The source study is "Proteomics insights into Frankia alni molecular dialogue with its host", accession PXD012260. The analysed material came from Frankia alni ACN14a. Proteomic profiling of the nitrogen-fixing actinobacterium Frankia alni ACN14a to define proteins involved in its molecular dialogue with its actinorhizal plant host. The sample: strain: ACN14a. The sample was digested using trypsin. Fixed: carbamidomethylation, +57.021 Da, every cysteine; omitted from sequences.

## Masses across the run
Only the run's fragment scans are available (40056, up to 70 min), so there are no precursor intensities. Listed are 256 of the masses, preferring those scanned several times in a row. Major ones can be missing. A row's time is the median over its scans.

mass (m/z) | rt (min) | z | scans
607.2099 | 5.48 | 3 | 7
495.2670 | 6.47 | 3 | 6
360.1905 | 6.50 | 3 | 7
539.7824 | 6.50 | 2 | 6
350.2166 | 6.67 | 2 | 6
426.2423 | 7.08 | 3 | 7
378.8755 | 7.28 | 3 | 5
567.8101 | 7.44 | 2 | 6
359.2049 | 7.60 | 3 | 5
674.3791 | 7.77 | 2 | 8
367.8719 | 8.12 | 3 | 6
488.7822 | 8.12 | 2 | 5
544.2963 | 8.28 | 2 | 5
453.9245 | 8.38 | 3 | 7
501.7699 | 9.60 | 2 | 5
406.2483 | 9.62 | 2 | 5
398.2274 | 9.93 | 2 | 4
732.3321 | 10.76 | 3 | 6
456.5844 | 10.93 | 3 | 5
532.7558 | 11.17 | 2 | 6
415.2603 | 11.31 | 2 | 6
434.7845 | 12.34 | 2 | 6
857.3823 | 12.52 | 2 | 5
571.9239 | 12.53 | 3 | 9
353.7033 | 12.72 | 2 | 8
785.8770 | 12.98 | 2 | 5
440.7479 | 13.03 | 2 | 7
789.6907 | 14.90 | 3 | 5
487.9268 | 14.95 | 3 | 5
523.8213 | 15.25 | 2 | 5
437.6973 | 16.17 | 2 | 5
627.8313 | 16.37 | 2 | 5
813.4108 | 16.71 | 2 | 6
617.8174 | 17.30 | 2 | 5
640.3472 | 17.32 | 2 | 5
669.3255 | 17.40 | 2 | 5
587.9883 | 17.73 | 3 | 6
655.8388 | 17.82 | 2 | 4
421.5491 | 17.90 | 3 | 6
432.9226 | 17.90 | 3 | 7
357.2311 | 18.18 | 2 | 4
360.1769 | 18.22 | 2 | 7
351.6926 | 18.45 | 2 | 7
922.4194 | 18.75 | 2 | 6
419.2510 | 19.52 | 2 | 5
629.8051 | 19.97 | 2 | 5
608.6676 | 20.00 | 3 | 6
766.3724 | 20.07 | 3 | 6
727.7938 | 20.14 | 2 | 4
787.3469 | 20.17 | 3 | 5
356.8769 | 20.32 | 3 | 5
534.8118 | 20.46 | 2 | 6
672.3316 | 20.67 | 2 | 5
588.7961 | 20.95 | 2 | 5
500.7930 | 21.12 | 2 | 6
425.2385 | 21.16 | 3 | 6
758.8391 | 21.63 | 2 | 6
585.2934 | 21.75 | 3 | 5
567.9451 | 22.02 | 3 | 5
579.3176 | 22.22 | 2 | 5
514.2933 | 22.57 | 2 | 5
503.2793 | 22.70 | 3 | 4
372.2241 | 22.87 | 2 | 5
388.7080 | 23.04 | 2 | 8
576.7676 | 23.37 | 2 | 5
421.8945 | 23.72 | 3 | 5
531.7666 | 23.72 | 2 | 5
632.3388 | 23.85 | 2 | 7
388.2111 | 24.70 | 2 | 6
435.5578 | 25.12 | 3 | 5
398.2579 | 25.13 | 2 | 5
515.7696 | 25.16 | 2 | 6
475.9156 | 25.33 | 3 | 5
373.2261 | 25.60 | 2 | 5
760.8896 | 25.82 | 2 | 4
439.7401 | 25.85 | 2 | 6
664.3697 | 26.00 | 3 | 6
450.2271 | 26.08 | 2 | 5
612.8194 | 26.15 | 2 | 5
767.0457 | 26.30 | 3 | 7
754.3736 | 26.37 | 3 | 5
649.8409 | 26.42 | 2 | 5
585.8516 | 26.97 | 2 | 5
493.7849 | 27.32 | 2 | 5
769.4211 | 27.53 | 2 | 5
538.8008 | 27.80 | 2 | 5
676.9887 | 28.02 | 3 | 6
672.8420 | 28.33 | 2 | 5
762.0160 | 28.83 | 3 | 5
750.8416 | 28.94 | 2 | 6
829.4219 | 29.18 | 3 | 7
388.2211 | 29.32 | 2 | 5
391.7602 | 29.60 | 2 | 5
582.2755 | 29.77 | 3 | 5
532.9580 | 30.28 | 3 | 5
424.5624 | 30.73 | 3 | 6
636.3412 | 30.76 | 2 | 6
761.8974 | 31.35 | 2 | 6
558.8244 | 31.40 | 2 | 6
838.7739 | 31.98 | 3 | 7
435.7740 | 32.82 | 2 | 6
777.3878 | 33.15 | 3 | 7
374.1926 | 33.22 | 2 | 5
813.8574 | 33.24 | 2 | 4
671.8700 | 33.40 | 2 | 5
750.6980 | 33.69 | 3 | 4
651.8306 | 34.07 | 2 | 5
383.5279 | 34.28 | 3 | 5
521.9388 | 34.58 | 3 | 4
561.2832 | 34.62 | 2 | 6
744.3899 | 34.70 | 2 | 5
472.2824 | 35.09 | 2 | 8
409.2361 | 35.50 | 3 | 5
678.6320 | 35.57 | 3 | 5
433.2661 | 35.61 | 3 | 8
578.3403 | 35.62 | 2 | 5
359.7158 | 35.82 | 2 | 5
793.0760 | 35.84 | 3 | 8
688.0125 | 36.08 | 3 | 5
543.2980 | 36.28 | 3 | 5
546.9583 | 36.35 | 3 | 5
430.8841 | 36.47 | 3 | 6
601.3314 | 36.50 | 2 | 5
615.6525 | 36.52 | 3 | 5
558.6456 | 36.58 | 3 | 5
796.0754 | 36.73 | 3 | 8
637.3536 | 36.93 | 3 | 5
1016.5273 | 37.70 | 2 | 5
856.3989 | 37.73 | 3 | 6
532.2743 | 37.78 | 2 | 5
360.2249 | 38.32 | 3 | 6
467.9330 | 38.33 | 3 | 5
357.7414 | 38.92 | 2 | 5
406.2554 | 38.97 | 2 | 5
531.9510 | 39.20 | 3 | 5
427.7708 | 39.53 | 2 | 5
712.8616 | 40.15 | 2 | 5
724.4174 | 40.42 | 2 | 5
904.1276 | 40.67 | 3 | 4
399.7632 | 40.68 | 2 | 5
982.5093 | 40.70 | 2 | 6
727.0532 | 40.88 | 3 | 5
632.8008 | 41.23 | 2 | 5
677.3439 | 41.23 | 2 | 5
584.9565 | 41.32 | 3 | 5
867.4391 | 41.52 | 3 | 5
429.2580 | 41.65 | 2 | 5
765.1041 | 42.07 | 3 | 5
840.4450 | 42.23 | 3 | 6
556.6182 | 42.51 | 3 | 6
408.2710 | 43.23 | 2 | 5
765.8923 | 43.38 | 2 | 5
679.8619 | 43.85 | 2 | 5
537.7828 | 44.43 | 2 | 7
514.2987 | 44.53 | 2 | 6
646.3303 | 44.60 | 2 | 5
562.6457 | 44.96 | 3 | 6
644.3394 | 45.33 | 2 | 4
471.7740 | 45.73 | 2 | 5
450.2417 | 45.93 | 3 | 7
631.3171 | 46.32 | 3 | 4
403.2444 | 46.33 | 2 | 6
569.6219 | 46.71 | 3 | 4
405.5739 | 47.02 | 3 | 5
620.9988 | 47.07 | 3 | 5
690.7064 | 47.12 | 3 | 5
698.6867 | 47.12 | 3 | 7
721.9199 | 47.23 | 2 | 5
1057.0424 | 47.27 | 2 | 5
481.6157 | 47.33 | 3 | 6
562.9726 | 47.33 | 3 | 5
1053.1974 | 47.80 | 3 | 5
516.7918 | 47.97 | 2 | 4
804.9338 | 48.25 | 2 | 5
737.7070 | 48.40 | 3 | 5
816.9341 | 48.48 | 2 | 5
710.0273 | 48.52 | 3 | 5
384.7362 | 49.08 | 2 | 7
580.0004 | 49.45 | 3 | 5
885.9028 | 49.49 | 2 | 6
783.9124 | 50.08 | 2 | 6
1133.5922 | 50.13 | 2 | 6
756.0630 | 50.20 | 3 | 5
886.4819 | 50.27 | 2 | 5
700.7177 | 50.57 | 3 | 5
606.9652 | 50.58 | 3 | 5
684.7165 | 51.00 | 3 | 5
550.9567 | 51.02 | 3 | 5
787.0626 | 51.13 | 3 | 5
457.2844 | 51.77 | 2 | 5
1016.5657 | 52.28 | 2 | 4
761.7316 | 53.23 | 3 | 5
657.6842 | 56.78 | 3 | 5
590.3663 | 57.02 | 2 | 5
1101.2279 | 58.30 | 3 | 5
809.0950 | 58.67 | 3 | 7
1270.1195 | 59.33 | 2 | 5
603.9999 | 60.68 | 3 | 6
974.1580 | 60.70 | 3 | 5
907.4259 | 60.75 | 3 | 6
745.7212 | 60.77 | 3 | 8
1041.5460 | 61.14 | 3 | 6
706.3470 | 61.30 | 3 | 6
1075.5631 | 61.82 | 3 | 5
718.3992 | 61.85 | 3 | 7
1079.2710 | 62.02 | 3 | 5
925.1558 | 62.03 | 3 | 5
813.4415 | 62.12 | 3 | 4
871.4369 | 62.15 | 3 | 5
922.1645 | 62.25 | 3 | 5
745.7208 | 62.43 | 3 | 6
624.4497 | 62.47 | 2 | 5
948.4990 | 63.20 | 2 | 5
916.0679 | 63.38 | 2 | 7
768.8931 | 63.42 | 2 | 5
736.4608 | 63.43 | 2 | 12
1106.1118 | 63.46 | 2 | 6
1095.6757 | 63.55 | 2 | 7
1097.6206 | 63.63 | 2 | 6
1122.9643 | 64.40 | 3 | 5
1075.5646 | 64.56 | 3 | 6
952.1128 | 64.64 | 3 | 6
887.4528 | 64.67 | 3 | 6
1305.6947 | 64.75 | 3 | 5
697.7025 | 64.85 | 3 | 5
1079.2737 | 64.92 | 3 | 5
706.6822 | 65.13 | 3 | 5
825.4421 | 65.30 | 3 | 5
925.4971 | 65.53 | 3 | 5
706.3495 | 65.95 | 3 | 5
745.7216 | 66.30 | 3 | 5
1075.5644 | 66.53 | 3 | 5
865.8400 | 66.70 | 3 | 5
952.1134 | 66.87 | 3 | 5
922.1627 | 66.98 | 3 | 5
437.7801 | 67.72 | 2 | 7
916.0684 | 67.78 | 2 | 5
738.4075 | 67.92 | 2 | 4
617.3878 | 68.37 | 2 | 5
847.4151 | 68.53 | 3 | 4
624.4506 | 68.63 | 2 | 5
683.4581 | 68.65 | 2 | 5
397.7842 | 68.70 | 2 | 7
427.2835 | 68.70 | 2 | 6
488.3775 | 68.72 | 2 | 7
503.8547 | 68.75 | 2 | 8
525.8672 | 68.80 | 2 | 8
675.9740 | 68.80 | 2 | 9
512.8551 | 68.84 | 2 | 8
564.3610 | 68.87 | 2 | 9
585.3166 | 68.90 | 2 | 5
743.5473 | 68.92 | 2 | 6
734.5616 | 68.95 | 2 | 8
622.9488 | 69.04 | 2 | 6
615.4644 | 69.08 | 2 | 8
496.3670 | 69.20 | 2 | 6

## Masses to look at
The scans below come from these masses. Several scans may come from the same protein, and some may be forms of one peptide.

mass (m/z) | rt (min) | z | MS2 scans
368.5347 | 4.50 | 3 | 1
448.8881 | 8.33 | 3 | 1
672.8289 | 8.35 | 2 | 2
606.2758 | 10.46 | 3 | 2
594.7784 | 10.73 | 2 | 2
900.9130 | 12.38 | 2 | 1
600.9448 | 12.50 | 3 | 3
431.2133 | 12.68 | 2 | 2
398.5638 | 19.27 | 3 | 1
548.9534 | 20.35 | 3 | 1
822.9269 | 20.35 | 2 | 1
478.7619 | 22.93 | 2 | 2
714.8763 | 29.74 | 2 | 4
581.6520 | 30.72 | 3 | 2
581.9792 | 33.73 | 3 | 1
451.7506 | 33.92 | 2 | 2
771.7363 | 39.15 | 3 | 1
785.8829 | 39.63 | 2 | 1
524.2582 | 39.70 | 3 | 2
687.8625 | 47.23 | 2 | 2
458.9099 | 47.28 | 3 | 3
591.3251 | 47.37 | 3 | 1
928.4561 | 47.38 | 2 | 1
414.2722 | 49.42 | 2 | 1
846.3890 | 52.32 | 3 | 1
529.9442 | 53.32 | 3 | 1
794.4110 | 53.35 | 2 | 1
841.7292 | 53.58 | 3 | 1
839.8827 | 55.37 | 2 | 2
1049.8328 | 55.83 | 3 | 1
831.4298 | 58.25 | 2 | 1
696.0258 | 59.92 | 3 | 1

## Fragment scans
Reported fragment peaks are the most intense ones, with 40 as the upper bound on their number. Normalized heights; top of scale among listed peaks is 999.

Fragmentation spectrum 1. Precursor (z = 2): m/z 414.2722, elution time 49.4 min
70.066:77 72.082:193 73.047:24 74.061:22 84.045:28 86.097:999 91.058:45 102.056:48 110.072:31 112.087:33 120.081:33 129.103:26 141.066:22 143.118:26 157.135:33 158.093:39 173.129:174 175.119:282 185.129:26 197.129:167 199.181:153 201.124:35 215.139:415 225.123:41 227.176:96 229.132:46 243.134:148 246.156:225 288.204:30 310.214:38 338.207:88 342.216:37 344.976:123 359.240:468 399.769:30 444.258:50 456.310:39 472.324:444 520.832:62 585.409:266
Interpretation: ELLLLAR
Reliability: 99%
Peaks accounted for:
* 175.119 = y1
* 246.156 = y2
* 359.240 = y3
* 472.324 = y4
* 585.409 = y5
* 243.134 = b2
* 158.093 = y1-NH3
* 229.132 = y2-NH3
* 342.216 = y3-NH3
* 225.123 = b2-H2O
* 338.207 = b3-H2O
* 102.056 = a1
* 215.139 = a2
* 157.135 = internal LA-CO
* 185.129 = internal LA
* 199.181 = internal LL-CO
* 227.176 = internal LL
* 84.045 = E-H2O immonium
* 86.097 = L/I immonium
* 112.087 = R-NH3 immonium

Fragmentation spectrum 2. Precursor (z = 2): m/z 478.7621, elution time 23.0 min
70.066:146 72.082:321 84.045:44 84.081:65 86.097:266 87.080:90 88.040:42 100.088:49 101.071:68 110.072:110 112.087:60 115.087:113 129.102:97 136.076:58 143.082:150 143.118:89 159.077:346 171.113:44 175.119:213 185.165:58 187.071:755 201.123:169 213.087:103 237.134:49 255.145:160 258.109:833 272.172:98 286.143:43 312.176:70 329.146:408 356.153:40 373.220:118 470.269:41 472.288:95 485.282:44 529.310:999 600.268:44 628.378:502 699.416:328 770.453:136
Interpretation: DAAAVGVTPR
Reliability: 99%
Peaks accounted for:
* 175.119 = y1
* 272.172 = y2
* 373.220 = y3
* 472.288 = y4
* 529.310 = y5
* 628.378 = y6
* 699.416 = y7
* 770.453 = y8
* 187.071 = b2
* 258.109 = b3
* 329.146 = b4
* 255.145 = y2-NH3
* 88.040 = a1
* 159.077 = a2
* 115.087 = internal AA-CO
* 143.082 = internal AA
* 143.118 = internal AV-CO
* 171.113 = internal AV
* 201.123 = internal VT
* 70.066 = P immonium
* 72.082 = V immonium
* 112.087 = R-NH3 immonium

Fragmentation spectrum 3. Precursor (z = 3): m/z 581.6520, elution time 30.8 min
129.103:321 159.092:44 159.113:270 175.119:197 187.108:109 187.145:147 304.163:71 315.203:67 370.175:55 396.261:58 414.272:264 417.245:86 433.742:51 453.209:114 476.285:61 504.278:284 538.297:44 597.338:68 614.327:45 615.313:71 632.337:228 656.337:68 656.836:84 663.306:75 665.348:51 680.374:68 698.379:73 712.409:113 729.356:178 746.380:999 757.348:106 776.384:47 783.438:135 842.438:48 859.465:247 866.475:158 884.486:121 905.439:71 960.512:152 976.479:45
Interpretation: SVKVPGSGATINQSLER
Reliability: 99%
Peaks accounted for:
* 175.119 = y1
* 304.163 = y2
* 417.245 = y3
* 504.278 = y4
* 632.337 = y5
* 746.380 = y6
* 859.465 = y7
* 960.512 = y8
* 665.348 = y13^2
* 187.108 = b2
* 315.203 = b3
* 414.272 = b4
* 783.438 = b9
* 884.486 = b10
* 614.327 = y5-H2O
* 615.313 = y5-NH3
* 729.356 = y6-NH3
* 842.438 = y7-NH3
* 656.337 = y13-H2O^2
* 656.836 = y13-NH3^2
* 396.261 = b4-H2O
* 866.475 = b10-H2O
* 433.742 = b10-H2O^2
* 159.113 = a2
* 370.175 = internal PGSGA

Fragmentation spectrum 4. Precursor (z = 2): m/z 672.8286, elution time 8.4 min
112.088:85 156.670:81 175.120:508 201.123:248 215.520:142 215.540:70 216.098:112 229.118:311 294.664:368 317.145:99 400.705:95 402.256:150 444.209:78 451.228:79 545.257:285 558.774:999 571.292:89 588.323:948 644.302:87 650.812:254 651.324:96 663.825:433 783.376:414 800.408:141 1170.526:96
Interpretation: VESQTPDGEARR
Reliability: 99%
Peaks accounted for:
* 175.120 = y1
* 402.256 = y3
* 588.323 = y5
* 800.408 = y7
* 400.705 = y7^2
* 451.228 = y8^2
* 558.774 = y10^2
* 229.118 = b2
* 444.209 = b4
* 545.257 = b5
* 571.292 = y5-NH3
* 783.376 = y7-NH3
* 201.123 = a2
* 663.825 = precursor-H2O^2
* 216.098 = internal SQ
* 317.145 = internal SQT
* 112.088 = R-NH3 immonium

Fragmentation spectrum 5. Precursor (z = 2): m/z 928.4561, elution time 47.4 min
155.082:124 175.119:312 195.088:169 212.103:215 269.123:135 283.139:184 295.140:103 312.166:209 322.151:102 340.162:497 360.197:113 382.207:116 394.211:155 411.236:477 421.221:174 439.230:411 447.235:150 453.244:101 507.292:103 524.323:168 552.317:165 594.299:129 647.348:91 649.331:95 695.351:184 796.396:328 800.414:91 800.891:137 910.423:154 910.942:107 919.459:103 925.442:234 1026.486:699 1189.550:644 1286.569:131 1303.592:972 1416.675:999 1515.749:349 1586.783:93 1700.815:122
Interpretation: GPGGAVLNYTETTFSGQR isolated at M+1
Reliability: 99%
Peaks accounted for:
* 175.119 = y1
* 360.197 = y3
* 447.235 = y4
* 594.299 = y5
* 695.351 = y6
* 796.396 = y7
* 925.442 = y8
* 1026.486 = y9
* 1189.550 = y10
* 1303.592 = y11
* 1416.675 = y12
* 1515.749 = y13
* 1586.783 = y14
* 1700.815 = y16
* 155.082 = b2
* 212.103 = b3
* 269.123 = b4
* 340.162 = b5
* 439.230 = b6
* 552.317 = b7
* 1286.569 = y11-NH3
* 322.151 = b5-H2O
* 421.221 = b6-H2O
* 649.331 = b8-NH3
* 312.166 = a5
* 411.236 = a6
* 524.323 = a7
* 283.139 = internal PGGA
* 382.207 = internal PGGAV

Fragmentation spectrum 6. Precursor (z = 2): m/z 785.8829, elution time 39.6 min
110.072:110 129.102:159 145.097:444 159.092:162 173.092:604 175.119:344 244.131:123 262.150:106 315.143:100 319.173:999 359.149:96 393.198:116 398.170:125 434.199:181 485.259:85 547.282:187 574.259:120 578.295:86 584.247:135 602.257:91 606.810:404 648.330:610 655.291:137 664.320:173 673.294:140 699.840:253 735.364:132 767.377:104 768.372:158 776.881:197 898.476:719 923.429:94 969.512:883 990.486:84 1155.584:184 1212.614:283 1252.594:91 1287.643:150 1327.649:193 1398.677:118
Interpretation: TAADGWALHTIDGSR
Reliability: 99%
Peaks accounted for:
* 175.119 = y1
* 262.150 = y2
* 319.173 = y3
* 434.199 = y4
* 547.282 = y5
* 648.330 = y6
* 393.198 = y7^2
* 898.476 = y8
* 969.512 = y9
* 485.259 = y9^2
* 1155.584 = y10
* 578.295 = y10^2
* 1212.614 = y11
* 606.810 = y11^2
* 1327.649 = y12
* 664.320 = y12^2
* 1398.677 = y13
* 699.840 = y13^2
* 735.364 = y14^2
* 173.092 = b2
* 244.131 = b3
* 602.257 = b6
* 673.294 = b7
* 923.429 = b9
* 1252.594 = b12
* 767.377 = y7-H2O
* 398.170 = b5-H2O
* 584.247 = b6-H2O
* 655.291 = b7-H2O
* 768.372 = b8-H2O
* 145.097 = a2
* 574.259 = a6
* 776.881 = precursor-H2O^2
* 315.143 = internal GWA
* 110.072 = H immonium
* 159.092 = W immonium

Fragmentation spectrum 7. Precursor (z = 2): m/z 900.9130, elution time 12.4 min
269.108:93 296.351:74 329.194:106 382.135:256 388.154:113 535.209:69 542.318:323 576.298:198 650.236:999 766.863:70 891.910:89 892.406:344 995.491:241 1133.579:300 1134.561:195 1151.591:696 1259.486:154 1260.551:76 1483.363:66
Interpretation: HMHEDPSVPNDGRPGR
Reliability: 90%
Peaks accounted for:
* 329.194 = y3
* 542.318 = y5
* 1151.591 = y11
* 576.298 = y11^2
* 766.863 = y14^2
* 269.108 = b2
* 535.209 = b4
* 650.236 = b5
* 1133.579 = y11-H2O
* 1134.561 = y11-NH3
* 388.154 = b3-H2O
* 891.910 = precursor-H2O^2
* 892.406 = precursor-NH3^2
* 382.135 = internal HED

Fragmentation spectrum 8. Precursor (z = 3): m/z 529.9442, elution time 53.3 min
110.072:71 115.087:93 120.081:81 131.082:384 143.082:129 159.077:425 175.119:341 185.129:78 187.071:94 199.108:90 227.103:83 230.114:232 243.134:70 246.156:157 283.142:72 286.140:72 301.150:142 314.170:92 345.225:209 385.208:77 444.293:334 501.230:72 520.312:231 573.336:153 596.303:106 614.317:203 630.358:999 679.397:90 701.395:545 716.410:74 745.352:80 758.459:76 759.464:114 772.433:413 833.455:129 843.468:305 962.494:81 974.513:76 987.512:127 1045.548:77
Interpretation: SAAAIEAMAAAGEVVAR
Reliability: 99%
Peaks accounted for:
* 175.119 = y1
* 246.156 = y2
* 345.225 = y3
* 444.293 = y4
* 573.336 = y5
* 630.358 = y6
* 701.395 = y7
* 772.433 = y8
* 843.468 = y9
* 974.513 = y10
* 1045.548 = y11
* 159.077 = b2
* 230.114 = b3
* 301.150 = b4
* 614.317 = b7
* 745.352 = b8
* 283.142 = b4-H2O
* 596.303 = b7-H2O
* 131.082 = a2
* 115.087 = internal AA-CO
* 143.082 = internal AA
* 185.129 = internal AI
* 187.071 = internal GE
* 243.134 = internal IE
* 286.140 = internal GEV
* 314.170 = internal AIE
* 385.208 = internal AAIE

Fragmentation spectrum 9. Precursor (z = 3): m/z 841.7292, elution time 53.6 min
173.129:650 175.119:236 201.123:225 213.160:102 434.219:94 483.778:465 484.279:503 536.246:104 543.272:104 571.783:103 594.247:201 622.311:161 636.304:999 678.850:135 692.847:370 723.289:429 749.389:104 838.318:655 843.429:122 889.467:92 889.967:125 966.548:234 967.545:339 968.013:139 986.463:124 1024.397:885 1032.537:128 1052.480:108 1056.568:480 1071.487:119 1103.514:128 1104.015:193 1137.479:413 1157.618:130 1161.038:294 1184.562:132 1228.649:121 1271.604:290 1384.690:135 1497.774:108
Interpretation: TVDSFHRELGEILWDECGMAR isolated at M+2
Reliability: 99%
Peaks accounted for:
* 175.119 = y1
* 434.219 = y4
* 594.247 = y5
* 723.289 = y6
* 838.318 = y7
* 1024.397 = y8
* 1137.479 = y9
* 986.463 = y16^2
* 1103.514 = y18^2
* 201.123 = b2
* 543.272 = b9^2
* 571.783 = b10^2
* 1271.604 = b11
* 636.304 = b11^2
* 1384.690 = b12
* 692.847 = b12^2
* 1497.774 = b13
* 749.389 = b13^2
* 173.129 = a2
* 1104.015 = y18^2 M+1

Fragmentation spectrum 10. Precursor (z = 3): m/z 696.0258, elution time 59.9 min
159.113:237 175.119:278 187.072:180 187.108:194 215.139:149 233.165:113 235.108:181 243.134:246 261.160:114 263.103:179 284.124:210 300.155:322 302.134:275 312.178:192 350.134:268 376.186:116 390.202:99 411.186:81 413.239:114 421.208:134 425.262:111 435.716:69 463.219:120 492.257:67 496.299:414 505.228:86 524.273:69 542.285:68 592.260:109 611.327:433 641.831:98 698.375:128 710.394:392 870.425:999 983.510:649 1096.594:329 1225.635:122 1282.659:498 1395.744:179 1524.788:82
Interpretation: VSDFLELGELLCVDALHR
Reliability: 99%
Peaks accounted for:
* 175.119 = y1
* 312.178 = y2
* 425.262 = y3
* 496.299 = y4
* 611.327 = y5
* 710.394 = y6
* 870.425 = y7
* 435.716 = y7^2
* 983.510 = y8
* 492.257 = y8^2
* 1096.594 = y9
* 1225.635 = y10
* 1282.659 = y11
* 641.831 = y11^2
* 1395.744 = y12
* 698.375 = y12^2
* 1524.788 = y13
* 187.108 = b2
* 302.134 = b3
* 284.124 = b3-H2O
* 159.113 = a2
* 187.072 = internal GE
* 215.139 = internal LE-CO
* 233.165 = internal FL-CO
* 235.108 = internal DF-CO
* 243.134 = internal LE
* 261.160 = internal FL
* 263.103 = internal DF
* 300.155 = internal ELG
* 350.134 = internal SDF
* 376.186 = internal DFL
* 390.202 = internal FLE
* 413.239 = internal LELG
* 463.219 = internal SDFL
* 505.228 = internal DFLE

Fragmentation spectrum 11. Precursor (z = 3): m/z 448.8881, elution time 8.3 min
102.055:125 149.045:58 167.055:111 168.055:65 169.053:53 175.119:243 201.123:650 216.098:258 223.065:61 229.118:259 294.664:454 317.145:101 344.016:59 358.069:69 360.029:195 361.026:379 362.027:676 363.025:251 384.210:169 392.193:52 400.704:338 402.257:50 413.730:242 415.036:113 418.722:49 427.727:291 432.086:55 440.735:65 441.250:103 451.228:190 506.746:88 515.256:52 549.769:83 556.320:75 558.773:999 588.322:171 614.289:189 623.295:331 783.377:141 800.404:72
The same neutral mass as scan 4, at another charge and at about the same time. Recurring here: that scan's b2, y1, y3, y5, y7, y7^2, y8^2 and y10^2.
Interpretation: VESQTPDGEARR
Reliability: 99%
Peaks accounted for:
* 175.119 = y1
* 402.257 = y3
* 588.322 = y5
* 294.664 = y5^2
* 800.404 = y7
* 400.704 = y7^2
* 451.228 = y8^2
* 515.256 = y9^2
* 558.773 = y10^2
* 623.295 = y11^2
* 229.118 = b2
* 783.377 = y7-NH3
* 392.193 = y7-NH3^2
* 506.746 = y9-NH3^2
* 549.769 = y10-H2O^2
* 614.289 = y11-H2O^2
* 201.123 = a2
* 216.098 = internal SQ
* 317.145 = internal SQT
* 102.055 = E immonium

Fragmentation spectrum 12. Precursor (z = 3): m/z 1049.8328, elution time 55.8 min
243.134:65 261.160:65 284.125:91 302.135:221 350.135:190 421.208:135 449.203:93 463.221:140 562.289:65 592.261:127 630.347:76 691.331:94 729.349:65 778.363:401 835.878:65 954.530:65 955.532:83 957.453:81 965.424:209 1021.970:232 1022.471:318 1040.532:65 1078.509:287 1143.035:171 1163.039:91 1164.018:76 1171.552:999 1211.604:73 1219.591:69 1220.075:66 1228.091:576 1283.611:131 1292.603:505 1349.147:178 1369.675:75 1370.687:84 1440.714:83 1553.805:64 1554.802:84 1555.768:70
Interpretation: VSDFLELGELLCVDALHREESCGGHFR isolated at M+2
Reliability: 90%
Peaks accounted for:
* 778.363 = y13^2
* 835.878 = y14^2
* 965.424 = y16^2
* 1021.970 = y17^2
* 1078.509 = y18^2
* 1143.035 = y19^2
* 1171.552 = y20^2
* 1228.091 = y21^2
* 1292.603 = y22^2
* 1349.147 = y23^2
* 302.135 = b3
* 449.203 = b4
* 562.289 = b5
* 691.331 = b6
* 1163.039 = y20-NH3^2
* 1283.611 = y22-H2O^2
* 284.125 = b3-H2O
* 421.208 = a4
* 243.134 = internal LE
* 261.160 = internal FL
* 350.135 = internal SDF
* 463.221 = internal SDFL
* 1022.471 = y17^2 M+1

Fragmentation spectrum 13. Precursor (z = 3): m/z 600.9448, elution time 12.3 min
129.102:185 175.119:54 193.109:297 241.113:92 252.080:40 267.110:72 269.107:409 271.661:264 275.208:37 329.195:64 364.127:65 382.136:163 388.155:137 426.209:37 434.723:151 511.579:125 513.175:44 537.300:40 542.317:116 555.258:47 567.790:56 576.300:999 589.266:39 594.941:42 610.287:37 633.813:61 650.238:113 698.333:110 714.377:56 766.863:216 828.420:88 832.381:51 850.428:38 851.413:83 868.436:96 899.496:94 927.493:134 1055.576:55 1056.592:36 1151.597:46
Same neutral mass as scan 7, at another charge and at about the same time. The peaks in common include scan 7's b2, b5, y3, y5, y11, y11^2 and y14^2.
Interpretation: HMHEDPSVPNDGRPGR
Reliability: 99%
Peaks accounted for:
* 175.119 = y1
* 329.195 = y3
* 542.317 = y5
* 271.661 = y5^2
* 868.436 = y8
* 434.723 = y8^2
* 1151.597 = y11
* 576.300 = y11^2
* 633.813 = y12^2
* 698.333 = y13^2
* 766.863 = y14^2
* 511.579 = y14^3
* 832.381 = y15^2
* 555.258 = y15^3
* 269.107 = b2
* 650.238 = b5
* 850.428 = y8-H2O
* 851.413 = y8-NH3
* 426.209 = y8-NH3^2
* 567.790 = y11-NH3^2
* 388.155 = b3-H2O
* 241.113 = a2
* 594.941 = precursor-H2O^3
* 267.110 = internal HE
* 364.127 = internal HED-H2O
* 382.136 = internal HED
* 513.175 = internal MHED
* 610.287 = internal PSVPND

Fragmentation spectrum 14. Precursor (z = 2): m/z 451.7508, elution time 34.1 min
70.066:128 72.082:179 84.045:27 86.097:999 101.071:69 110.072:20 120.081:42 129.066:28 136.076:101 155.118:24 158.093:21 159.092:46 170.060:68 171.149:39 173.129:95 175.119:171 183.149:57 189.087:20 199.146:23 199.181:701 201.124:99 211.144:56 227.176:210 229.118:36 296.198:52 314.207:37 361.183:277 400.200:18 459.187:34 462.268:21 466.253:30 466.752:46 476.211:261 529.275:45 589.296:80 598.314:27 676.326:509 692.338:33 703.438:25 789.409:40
Interpretation: LLSIDGER
Reliability: 99%
Peaks accounted for:
* 175.119 = y1
* 361.183 = y3
* 476.211 = y4
* 589.296 = y5
* 676.326 = y6
* 789.409 = y7
* 227.176 = b2
* 314.207 = b3
* 158.093 = y1-NH3
* 459.187 = y4-NH3
* 296.198 = b3-H2O
* 199.181 = a2
* 173.129 = internal LS-CO
* 201.124 = internal LS
* 229.118 = internal ID
* 84.045 = E-H2O immonium
* 86.097 = L/I immonium

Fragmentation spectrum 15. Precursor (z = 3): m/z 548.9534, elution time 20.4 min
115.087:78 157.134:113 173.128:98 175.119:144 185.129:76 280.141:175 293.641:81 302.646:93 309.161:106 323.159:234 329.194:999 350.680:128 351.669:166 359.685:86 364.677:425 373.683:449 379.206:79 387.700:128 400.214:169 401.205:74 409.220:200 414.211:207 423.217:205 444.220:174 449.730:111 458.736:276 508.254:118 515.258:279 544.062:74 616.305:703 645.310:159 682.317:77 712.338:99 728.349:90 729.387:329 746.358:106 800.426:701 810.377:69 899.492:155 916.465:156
Interpretation: AAHVEHTVAITADGPR
Reliability: 99%
Peaks accounted for:
* 175.119 = y1
* 329.194 = y3
* 444.220 = y4
* 515.258 = y5
* 616.305 = y6
* 729.387 = y7
* 800.426 = y8
* 899.492 = y9
* 280.141 = b3
* 379.206 = b4
* 508.254 = b5
* 645.310 = b6
* 323.159 = b6^2
* 746.358 = b7
* 373.683 = b7^2
* 423.217 = b8^2
* 916.465 = b9
* 458.736 = b9^2
* 728.349 = b7-H2O
* 364.677 = b7-H2O^2
* 414.211 = b8-H2O^2
* 449.730 = b9-H2O^2
* 115.087 = a2
* 157.134 = internal AI-CO
* 185.129 = internal AI
* 401.205 = internal ITAD
* 409.220 = internal HTVA

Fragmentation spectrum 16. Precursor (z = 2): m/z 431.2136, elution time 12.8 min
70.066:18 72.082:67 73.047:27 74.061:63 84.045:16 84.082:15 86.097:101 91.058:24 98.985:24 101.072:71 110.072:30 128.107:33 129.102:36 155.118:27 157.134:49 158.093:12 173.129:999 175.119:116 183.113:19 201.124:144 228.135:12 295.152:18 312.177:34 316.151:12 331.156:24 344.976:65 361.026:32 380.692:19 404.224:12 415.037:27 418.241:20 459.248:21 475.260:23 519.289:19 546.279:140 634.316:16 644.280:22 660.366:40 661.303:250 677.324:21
Interpretation: TVDSFHR
Reliability: 99%
Peaks accounted for:
* 175.119 = y1
* 312.177 = y2
* 459.248 = y3
* 546.279 = y4
* 661.303 = y5
* 331.156 = y5^2
* 380.692 = y6^2
* 201.124 = b2
* 316.151 = b3
* 158.093 = y1-NH3
* 295.152 = y2-NH3
* 644.280 = y5-NH3
* 183.113 = b2-H2O
* 74.061 = a1
* 173.129 = a2
* 72.082 = V immonium
* 110.072 = H immonium

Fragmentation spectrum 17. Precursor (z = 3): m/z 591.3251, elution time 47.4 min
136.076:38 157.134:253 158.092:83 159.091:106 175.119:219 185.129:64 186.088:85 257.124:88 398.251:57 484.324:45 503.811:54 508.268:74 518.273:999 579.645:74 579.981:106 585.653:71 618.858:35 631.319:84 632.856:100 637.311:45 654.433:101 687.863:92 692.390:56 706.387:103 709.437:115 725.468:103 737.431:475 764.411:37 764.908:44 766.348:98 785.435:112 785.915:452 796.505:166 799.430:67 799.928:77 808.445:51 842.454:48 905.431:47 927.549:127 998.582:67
Interpretation: ALGRLPELREEFWR
Reliability: 99%
Peaks accounted for:
* 175.119 = y1
* 508.268 = y3
* 637.311 = y4
* 766.348 = y5
* 518.273 = y7^2
* 631.319 = y9^2
* 687.863 = y10^2
* 185.129 = b2
* 398.251 = b4
* 737.431 = b7
* 503.811 = b9^2
* 632.856 = b11^2
* 706.387 = b12^2
* 799.430 = b13^2
* 158.092 = y1-NH3
* 905.431 = y6-NH3
* 785.915 = y12-NH3^2
* 842.454 = y13-NH3^2
* 157.134 = a2
* 709.437 = a7
* 585.653 = precursor-NH3^3
* 159.091 = W immonium
* 799.928 = b13^2 M+1

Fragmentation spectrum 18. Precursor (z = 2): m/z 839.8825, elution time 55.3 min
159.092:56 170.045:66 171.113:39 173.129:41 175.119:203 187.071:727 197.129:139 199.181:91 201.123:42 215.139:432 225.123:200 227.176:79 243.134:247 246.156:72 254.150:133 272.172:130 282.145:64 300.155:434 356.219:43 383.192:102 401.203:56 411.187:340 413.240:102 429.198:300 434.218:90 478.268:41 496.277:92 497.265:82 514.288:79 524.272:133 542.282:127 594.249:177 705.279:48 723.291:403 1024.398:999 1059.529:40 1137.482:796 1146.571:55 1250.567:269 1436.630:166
Interpretation: ELGEILWDECGMAR
Reliability: 99%
Peaks accounted for:
* 175.119 = y1
* 246.156 = y2
* 434.218 = y4
* 594.249 = y5
* 723.291 = y6
* 1024.398 = y8
* 1137.482 = y9
* 1250.567 = y10
* 1436.630 = y12
* 243.134 = b2
* 300.155 = b3
* 429.198 = b4
* 542.282 = b5
* 705.279 = y6-H2O
* 225.123 = b2-H2O
* 282.145 = b3-H2O
* 411.187 = b4-H2O
* 524.272 = b5-H2O
* 215.139 = a2
* 401.203 = a4
* 514.288 = a5
* 171.113 = internal LG
* 187.071 = internal GE
* 199.181 = internal IL-CO
* 227.176 = internal IL
* 356.219 = internal EIL
* 413.240 = internal LGEI
* 159.092 = W immonium

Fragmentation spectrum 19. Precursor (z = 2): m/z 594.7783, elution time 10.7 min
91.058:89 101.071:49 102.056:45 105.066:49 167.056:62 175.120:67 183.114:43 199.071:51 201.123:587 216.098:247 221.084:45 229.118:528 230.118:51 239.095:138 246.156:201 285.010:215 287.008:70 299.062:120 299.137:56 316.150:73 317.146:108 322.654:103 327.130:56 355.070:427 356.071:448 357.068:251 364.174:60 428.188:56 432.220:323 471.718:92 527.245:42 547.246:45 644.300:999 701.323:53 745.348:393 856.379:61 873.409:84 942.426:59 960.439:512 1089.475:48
Against scan 11, this peptide measures about 156.10 Da lighter. The peaks in common include scan 11's b2 and y1. Moved by the same mass, divided by the ion's charge: scan 11's y3 to 246.156 (y2 here), y5 to 432.220 (y4 here), y7 to 644.300 (y6 here), y7^2 to 322.654 (y6^2 here).
Interpretation: VESQTPDGEAR
Reliability: 99%
Peaks accounted for:
* 175.120 = y1
* 246.156 = y2
* 432.220 = y4
* 547.246 = y5
* 644.300 = y6
* 322.654 = y6^2
* 745.348 = y7
* 873.409 = y8
* 960.439 = y9
* 1089.475 = y10
* 229.118 = b2
* 316.150 = b3
* 364.174 = y7-H2O^2
* 856.379 = y8-NH3
* 942.426 = y9-H2O
* 471.718 = y9-H2O^2
* 527.245 = b5-H2O
* 201.123 = a2
* 216.098 = internal SQ
* 299.137 = internal SQT-H2O
* 317.146 = internal SQT
* 101.071 = Q immonium
* 102.056 = E immonium

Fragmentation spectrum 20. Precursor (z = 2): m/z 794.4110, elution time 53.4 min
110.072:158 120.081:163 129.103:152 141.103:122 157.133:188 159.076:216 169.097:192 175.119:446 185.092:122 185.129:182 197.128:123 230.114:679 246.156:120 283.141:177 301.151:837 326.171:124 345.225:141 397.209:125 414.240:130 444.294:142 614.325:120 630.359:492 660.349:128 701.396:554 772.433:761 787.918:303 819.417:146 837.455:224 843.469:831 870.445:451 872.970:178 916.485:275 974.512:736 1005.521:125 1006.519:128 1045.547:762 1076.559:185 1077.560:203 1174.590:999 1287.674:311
Same neutral mass as scan 8, at another charge and at about the same time. Recurring here: scan 8's y3, y4, y6, y7, y8, y9, y10 and y11.
Interpretation: SAAAIEAMAAAGEVVAR
Reliability: 99%
Peaks accounted for:
* 175.119 = y1
* 246.156 = y2
* 345.225 = y3
* 444.294 = y4
* 630.359 = y6
* 701.396 = y7
* 772.433 = y8
* 843.469 = y9
* 974.512 = y10
* 1045.547 = y11
* 1174.590 = y12
* 1287.674 = y13
* 159.076 = b2
* 230.114 = b3
* 301.151 = b4
* 283.141 = b4-H2O
* 157.133 = internal AI-CO
* 185.129 = internal AI

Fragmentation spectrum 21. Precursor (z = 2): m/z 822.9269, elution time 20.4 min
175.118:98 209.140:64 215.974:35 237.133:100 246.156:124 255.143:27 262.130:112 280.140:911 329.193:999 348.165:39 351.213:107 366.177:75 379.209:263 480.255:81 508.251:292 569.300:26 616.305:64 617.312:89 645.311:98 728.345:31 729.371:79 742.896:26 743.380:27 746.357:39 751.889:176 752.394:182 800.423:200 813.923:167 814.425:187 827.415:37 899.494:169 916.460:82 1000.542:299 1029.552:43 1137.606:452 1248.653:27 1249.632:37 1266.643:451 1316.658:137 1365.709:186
The same neutral mass as scan 15, in a different charge state and at about the same time. Recurring here: that scan's b6, b7, b9, y1, y3, y6, y8 and y9.
Interpretation: AAHVEHTVAITADGPR
Reliability: 99%
Peaks accounted for:
* 175.118 = y1
* 329.193 = y3
* 616.305 = y6
* 800.423 = y8
* 899.494 = y9
* 1000.542 = y10
* 1137.606 = y11
* 569.300 = y11^2
* 1266.643 = y12
* 1365.709 = y13
* 751.889 = y14^2
* 280.140 = b3
* 379.209 = b4
* 508.251 = b5
* 645.311 = b6
* 746.357 = b7
* 916.460 = b9
* 1029.552 = b10
* 1316.658 = b13
* 255.143 = y2-NH3
* 743.380 = y14-NH3^2
* 262.130 = b3-H2O
* 728.345 = b7-H2O
* 827.415 = b8-H2O
* 351.213 = a4
* 480.255 = a5
* 617.312 = a6
* 813.923 = precursor-H2O^2
* 209.140 = internal HV-CO
* 237.133 = internal HV
* 348.165 = internal HVE-H2O
* 366.177 = internal HVE
* 752.394 = y14^2 M+1
* 814.425 = precursor-H2O^2 M+1

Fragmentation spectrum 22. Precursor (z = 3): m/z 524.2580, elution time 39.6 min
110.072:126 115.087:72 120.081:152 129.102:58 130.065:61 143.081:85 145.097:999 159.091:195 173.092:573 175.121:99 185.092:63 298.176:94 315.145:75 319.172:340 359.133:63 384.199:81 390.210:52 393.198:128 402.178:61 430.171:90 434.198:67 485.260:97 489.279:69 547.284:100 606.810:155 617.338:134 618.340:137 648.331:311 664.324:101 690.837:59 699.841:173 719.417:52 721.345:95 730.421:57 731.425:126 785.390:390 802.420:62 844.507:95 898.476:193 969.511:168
Same neutral mass as scan 6, at another charge and at about the same time. Recurring here: scan 6's y6, y7^2, y8, y9, y9^2, y11^2, y12^2 and y13^2.
Interpretation: TAADGWALHTIDGSR
Reliability: 99%
Peaks accounted for:
* 175.121 = y1
* 319.172 = y3
* 434.198 = y4
* 547.284 = y5
* 648.331 = y6
* 785.390 = y7
* 393.198 = y7^2
* 898.476 = y8
* 969.511 = y9
* 485.260 = y9^2
* 606.810 = y11^2
* 664.324 = y12^2
* 699.841 = y13^2
* 173.092 = b2
* 690.837 = y13-H2O^2
* 145.097 = a2
* 115.087 = internal AA-CO
* 143.081 = internal AA
* 315.145 = internal GWA
* 359.133 = internal DGW
* 430.171 = internal ADGW
* 110.072 = H immonium
* 159.091 = W immonium
Apparently also in the isolation window: TTLLQVASGR [z=2] - y4 390.210, y5 489.279, y6 617.338, y7 730.421

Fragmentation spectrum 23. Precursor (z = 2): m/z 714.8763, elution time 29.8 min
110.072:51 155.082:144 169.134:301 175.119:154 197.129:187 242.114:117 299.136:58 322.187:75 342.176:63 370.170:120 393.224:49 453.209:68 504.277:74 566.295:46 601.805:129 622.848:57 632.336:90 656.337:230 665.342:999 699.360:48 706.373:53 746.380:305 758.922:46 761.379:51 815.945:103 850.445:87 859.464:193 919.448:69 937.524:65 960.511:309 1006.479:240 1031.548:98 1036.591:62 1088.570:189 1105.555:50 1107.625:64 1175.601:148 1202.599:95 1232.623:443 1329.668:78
Relative to scan 3, the neutral mass is about 314.20 Da lighter. Recurring here: that scan's y1, y4, y5, y6, y7, y8 and y13^2.
Interpretation: VPGSGATINQSLER
Reliability: 99%
Peaks accounted for:
* 175.119 = y1
* 504.277 = y4
* 632.336 = y5
* 746.380 = y6
* 859.464 = y7
* 960.511 = y8
* 1031.548 = y9
* 1088.570 = y10
* 1175.601 = y11
* 1232.623 = y12
* 1329.668 = y13
* 665.342 = y13^2
* 197.129 = b2
* 656.337 = y13-H2O^2
* 169.134 = a2
* 155.082 = internal PG
* 242.114 = internal PGS
* 299.136 = internal PGSG
* 370.170 = internal PGSGA

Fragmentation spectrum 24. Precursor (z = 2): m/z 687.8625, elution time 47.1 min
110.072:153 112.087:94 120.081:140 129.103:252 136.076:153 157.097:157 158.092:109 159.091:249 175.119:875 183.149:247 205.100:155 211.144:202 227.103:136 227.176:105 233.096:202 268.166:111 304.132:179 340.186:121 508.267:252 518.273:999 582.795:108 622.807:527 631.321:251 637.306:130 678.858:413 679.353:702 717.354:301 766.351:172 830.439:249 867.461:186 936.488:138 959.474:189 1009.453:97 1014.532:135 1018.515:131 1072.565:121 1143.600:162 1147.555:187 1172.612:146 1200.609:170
Relative to scan 17, the neutral mass is about 397.24 Da lighter. The peaks in common include scan 17's y1, y3, y4, y5, y7^2 and y9^2. Shifted by that mass: that scan's b7 to 340.186 (b3 here).
Interpretation: LPELREEFWR
Reliability: 99%
Peaks accounted for:
* 175.119 = y1
* 508.267 = y3
* 637.306 = y4
* 766.351 = y5
* 518.273 = y7^2
* 582.795 = y8^2
* 631.321 = y9^2
* 211.144 = b2
* 340.186 = b3
* 867.461 = b7
* 1014.532 = b8
* 1200.609 = b9
* 158.092 = y1-NH3
* 1018.515 = y7-NH3
* 1147.555 = y8-NH3
* 622.807 = y9-NH3^2
* 183.149 = a2
* 1172.612 = a9
* 678.858 = precursor-H2O^2
* 679.353 = precursor-NH3^2
* 227.103 = internal PE
* 112.087 = R-NH3 immonium
* 120.081 = F immonium
* 159.091 = W immonium
Apparently also in the isolation window: TMALELGEDQIR [z=2] - b2 233.096, b3 304.132, y6 717.354, y7 830.439, y8 959.474, y9 1072.565, y10 1143.600

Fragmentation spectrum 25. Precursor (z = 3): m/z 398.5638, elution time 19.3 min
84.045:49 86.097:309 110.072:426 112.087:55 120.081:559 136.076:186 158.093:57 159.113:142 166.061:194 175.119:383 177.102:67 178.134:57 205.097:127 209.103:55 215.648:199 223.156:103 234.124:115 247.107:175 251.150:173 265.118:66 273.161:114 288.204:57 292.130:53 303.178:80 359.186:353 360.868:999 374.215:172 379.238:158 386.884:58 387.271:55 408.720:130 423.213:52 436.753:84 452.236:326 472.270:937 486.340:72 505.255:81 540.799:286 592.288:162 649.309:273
Interpretation: LHADRDVVLR
Reliability: 99%
Peaks accounted for:
* 175.119 = y1
* 288.204 = y2
* 387.271 = y3
* 486.340 = y4
* 379.238 = y6^2
* 436.753 = y7^2
* 472.270 = y8^2
* 540.799 = y9^2
* 360.868 = y9^3
* 251.150 = b2
* 158.093 = y1-NH3
* 223.156 = a2
* 86.097 = L/I immonium
* 110.072 = H immonium
* 112.087 = R-NH3 immonium

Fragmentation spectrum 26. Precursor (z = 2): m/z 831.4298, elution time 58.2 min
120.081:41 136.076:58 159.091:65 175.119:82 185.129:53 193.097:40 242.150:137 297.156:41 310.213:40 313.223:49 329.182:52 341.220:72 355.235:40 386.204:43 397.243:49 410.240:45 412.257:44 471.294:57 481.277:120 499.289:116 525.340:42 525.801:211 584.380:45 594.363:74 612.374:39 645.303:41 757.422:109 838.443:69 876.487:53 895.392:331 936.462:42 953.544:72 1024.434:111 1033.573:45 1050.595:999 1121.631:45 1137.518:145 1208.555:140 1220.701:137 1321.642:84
Interpretation: AGLVLALEPMFCAGGR
Reliability: 90%
Peaks accounted for:
* 175.119 = y1
* 895.392 = y8
* 1024.434 = y9
* 1137.518 = y10
* 1208.555 = y11
* 1321.642 = y12
* 242.150 = b3
* 341.220 = b4
* 525.340 = b6
* 313.223 = a4
* 120.081 = F immonium
Apparently also in the isolation window: ALSGLGLPPVPILSGDR [z=2] - b2 185.129, b4 329.182, b6 499.289, b7 612.374, y7 757.422, y9 953.544, y10 1050.595, y12 1220.701

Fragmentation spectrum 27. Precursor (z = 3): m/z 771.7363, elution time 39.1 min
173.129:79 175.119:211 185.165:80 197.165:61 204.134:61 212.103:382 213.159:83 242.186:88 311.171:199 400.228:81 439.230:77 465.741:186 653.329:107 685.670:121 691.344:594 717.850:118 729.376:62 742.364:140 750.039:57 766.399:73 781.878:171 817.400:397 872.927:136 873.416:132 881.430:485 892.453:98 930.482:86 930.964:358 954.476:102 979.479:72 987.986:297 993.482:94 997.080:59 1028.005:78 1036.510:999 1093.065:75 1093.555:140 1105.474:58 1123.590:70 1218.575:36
Interpretation: KLPNVQAQEFLDESSRAPGAR
Reliability: 99%
Peaks accounted for:
* 175.119 = y1
* 400.228 = y4
* 930.482 = y9
* 465.741 = y9^2
* 653.329 = y12^2
* 717.850 = y13^2
* 781.878 = y14^2
* 817.400 = y15^2
* 881.430 = y16^2
* 930.964 = y17^2
* 987.986 = y18^2
* 1036.510 = y19^2
* 691.344 = y19^3
* 242.186 = b2
* 979.479 = y18-NH3^2
* 1028.005 = y19-NH3^2
* 212.103 = internal PN
* 311.171 = internal PNV
* 439.230 = internal PNVQ

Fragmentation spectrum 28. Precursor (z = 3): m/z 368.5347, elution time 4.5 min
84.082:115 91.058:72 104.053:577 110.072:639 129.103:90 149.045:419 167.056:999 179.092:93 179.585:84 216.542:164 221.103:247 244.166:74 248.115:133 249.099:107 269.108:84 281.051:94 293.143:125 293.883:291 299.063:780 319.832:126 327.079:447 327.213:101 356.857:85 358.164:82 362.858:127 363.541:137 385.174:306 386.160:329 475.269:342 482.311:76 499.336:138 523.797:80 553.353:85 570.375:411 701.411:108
Interpretation: QHHMAVRPK
Reliability: 99%
Peaks accounted for:
* 244.166 = y2
* 499.336 = y4
* 570.375 = y5
* 701.411 = y6
* 129.103 = y1-H2O
* 482.311 = y4-NH3
* 553.353 = y5-NH3
* 248.115 = b2-H2O
* 249.099 = b2-NH3
* 385.174 = b3-H2O
* 386.160 = b3-NH3
* 362.858 = precursor-NH3^3
* 327.213 = internal AVR
* 84.082 = K-NH3 immonium
* 104.053 = M immonium
* 110.072 = H immonium

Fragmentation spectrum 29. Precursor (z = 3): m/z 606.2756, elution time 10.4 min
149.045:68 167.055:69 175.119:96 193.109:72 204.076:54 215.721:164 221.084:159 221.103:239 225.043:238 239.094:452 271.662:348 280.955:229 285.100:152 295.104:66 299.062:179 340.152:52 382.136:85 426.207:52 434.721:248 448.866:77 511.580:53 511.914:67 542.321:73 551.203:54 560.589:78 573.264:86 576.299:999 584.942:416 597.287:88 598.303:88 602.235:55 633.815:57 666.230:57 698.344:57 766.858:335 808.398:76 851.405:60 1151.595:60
Against scan 13, the neutral mass is about 15.99 Da heavier. Recurring here: that scan's y5^2, y8^2, y11, y11^2, y12^2, y13^2, y14^2 and y14^3. Moved by the same mass, divided by the ion's charge: that scan's b2 to 285.100, b5 to 666.230, y15^3 to 560.589.
Interpretation: HM[Oxidation]HEDPSVPNDGRPGR
Reliability: 90%
Peaks accounted for:
* 175.119 = y1
* 542.321 = y5
* 271.662 = y5^2
* 434.721 = y8^2
* 1151.595 = y11
* 576.299 = y11^2
* 633.815 = y12^2
* 698.344 = y13^2
* 766.858 = y14^2
* 511.580 = y14^3
* 560.589 = y15^3
* 285.100 = b2
* 551.203 = b4
* 666.230 = b5
* 851.405 = y8-NH3
* 426.207 = y8-NH3^2
* 221.103 = b2-CH4SO
* 602.235 = b5-CH4SO
* 584.942 = precursor-CH4SO^3
* 382.136 = internal HED
* 511.914 = y14^3 M+1

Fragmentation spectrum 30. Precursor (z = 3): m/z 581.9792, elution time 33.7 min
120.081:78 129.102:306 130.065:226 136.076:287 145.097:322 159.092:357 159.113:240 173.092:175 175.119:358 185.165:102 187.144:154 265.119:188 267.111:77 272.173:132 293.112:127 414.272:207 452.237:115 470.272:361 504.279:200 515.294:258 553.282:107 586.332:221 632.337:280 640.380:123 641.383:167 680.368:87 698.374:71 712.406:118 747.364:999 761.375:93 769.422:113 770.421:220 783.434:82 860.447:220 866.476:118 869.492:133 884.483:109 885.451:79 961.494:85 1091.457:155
Against scan 3, the neutral mass is about 0.98 Da heavier. Recurring here: that scan's b4, b9, b10, y1, y4 and y5. Shifted by that mass: scan 3's y6 to 747.364, y7 to 860.447, y8 to 961.494.
Interpretation: SVKVPGSGATIN[Deamidated]QSLER
Reliability: 98%
Peaks accounted for:
* 175.119 = y1
* 504.279 = y4
* 632.337 = y5
* 747.364 = y6
* 860.447 = y7
* 961.494 = y8
* 414.272 = b4
* 712.406 = b8
* 783.434 = b9
* 884.483 = b10
* 866.476 = b10-H2O
* 159.113 = a2
* 145.097 = internal AT-CO
* 173.092 = internal AT

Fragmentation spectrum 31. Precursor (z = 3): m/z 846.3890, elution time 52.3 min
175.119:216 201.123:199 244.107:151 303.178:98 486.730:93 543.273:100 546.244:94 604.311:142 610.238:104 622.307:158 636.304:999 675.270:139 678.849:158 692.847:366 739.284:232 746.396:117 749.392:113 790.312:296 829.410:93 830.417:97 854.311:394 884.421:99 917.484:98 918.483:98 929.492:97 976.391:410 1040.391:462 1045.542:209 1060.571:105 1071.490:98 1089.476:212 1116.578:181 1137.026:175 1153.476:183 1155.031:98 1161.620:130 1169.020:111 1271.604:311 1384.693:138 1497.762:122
Relative to scan 16, this peptide measures about 1675.73 Da heavier. Recurring here: that scan's b2 and y1. Shifted by that mass, divided by the ion's charge: scan 16's y5^2 to 1169.020 (y19^2 here).
Interpretation: TVDSFHRELGEILWDECGM[Oxidation]AR
Reliability: 99%
Peaks accounted for:
* 175.119 = y1
* 610.238 = y5
* 739.284 = y6
* 854.311 = y7
* 1040.391 = y8
* 1153.476 = y9
* 1169.020 = y19^2
* 201.123 = b2
* 486.730 = b8^2
* 543.273 = b9^2
* 1271.604 = b11
* 636.304 = b11^2
* 1384.693 = b12
* 692.847 = b12^2
* 1497.762 = b13
* 749.392 = b13^2
* 546.244 = y5-CH4SO
* 790.312 = y7-CH4SO
* 976.391 = y8-CH4SO
* 1089.476 = y9-CH4SO
* 1137.026 = y19-CH4SO^2

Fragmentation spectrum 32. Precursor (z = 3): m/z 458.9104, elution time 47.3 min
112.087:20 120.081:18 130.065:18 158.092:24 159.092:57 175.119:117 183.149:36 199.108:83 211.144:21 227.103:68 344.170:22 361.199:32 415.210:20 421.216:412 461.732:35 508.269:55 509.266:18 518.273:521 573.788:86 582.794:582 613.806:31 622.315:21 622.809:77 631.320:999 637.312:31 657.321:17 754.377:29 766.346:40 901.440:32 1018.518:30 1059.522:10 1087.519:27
Same neutral mass as scan 24, in a different charge state and at about the same time. Shared peaks include scan 24's b2, y1, y3, y4, y5, y7^2, y8^2 and y9^2.
Interpretation: LPELREEFWR
Reliability: 99%
Peaks accounted for:
* 175.119 = y1
* 361.199 = y2
* 508.269 = y3
* 637.312 = y4
* 766.346 = y5
* 461.732 = y6^2
* 518.273 = y7^2
* 582.794 = y8^2
* 631.320 = y9^2
* 421.216 = y9^3
* 211.144 = b2
* 158.092 = y1-NH3
* 344.170 = y2-NH3
* 1018.518 = y7-NH3
* 509.266 = y7-H2O^2
* 573.788 = y8-H2O^2
* 622.315 = y9-H2O^2
* 622.809 = y9-NH3^2
* 183.149 = a2
* 199.108 = internal PE-CO
* 227.103 = internal PE
* 754.377 = internal PELREE
* 112.087 = R-NH3 immonium
* 120.081 = F immonium
* 159.092 = W immonium

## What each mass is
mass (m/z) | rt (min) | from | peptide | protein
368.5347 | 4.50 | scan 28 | QHHMAVRPK | Amidohydrolase-related domain-containing protein (Q0RG69)
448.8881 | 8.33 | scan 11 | VESQTPDGEARR | sdhA
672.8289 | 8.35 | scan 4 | VESQTPDGEARR | sdhA
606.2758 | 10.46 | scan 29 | HM[Oxidation]HEDPSVPNDGRPGR | map
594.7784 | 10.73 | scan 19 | VESQTPDGEAR | sdhA
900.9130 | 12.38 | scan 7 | HMHEDPSVPNDGRPGR | map
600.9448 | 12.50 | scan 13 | HMHEDPSVPNDGRPGR | map
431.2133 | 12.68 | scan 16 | TVDSFHR | sdhA
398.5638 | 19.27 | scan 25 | LHADRDVVLR | HTH-type transcriptional regulator (Q0RBF0)
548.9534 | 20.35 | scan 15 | AAHVEHTVAITADGPR | map
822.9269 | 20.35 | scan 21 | AAHVEHTVAITADGPR | map
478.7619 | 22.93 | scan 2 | DAAAVGVTPR | map
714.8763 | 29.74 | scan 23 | VPGSGATINQSLER | sdhA
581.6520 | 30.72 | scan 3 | SVKVPGSGATINQSLER | sdhA
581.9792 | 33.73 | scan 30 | SVKVPGSGATIN[Deamidated]QSLER | sdhA
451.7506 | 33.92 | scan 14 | LLSIDGER | sdhA
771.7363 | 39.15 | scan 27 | KLPNVQAQEFLDESSRAPGAR | Amidohydrolase-related domain-containing protein (Q0RG69)
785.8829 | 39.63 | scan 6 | TAADGWALHTIDGSR | map
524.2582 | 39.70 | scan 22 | TAADGWALHTIDGSR | map
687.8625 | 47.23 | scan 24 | LPELREEFWR | sdhA
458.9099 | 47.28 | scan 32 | LPELREEFWR | sdhA
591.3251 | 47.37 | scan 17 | ALGRLPELREEFWR | sdhA
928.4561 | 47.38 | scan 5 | GPGGAVLNYTETTFSGQR isolated at M+1 | Amidohydrolase-related domain-containing protein (Q0RG69)
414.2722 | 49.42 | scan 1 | ELLLLAR | HTH-type transcriptional regulator (Q0RBF0)
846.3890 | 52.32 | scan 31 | TVDSFHRELGEILWDECGM[Oxidation]AR | sdhA
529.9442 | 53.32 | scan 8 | SAAAIEAMAAAGEVVAR | map
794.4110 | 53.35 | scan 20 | SAAAIEAMAAAGEVVAR | map
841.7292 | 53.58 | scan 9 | TVDSFHRELGEILWDECGMAR isolated at M+2 | sdhA
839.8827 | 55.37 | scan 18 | ELGEILWDECGMAR | sdhA
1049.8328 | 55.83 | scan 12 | VSDFLELGELLCVDALHREESCGGHFR isolated at M+2 | sdhA
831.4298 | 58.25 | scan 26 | AGLVLALEPMFCAGGR | map
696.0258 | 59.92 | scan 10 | VSDFLELGELLCVDALHR | sdhA

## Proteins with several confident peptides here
- Scans 1 and 25: 2 peptides of HTH-type transcriptional regulator (FRAAL6613, Q0RBF0). These scans cover residues 20-26 and 112-121 of its 166 residues.
- Scans 2, 6, 7, 8, 13, 15, 20, 21, 22, 26 and 29: 6 peptides of Methionine aminopeptidase (map, Q0RJD0). These scans cover residues 5-21, 28-37, 178-193, 199-214 and 219-249 of its 265 residues.
- Scans 3, 4, 9, 10, 11, 12, 14, 16, 17, 18, 19, 23, 24, 30, 31 and 32: 12 peptides of succinate dehydrogenase (sdhA, Q0RE27). These scans cover residues 497-525, 533-563 and 567-605 of its 645 residues.
- Scans 5, 27 and 28: 3 peptides of Amidohydrolase-related domain-containing protein (FRAAL4879, Q0RG69). These scans cover residues 62-82, 223-240 and 282-290 of its 381 residues.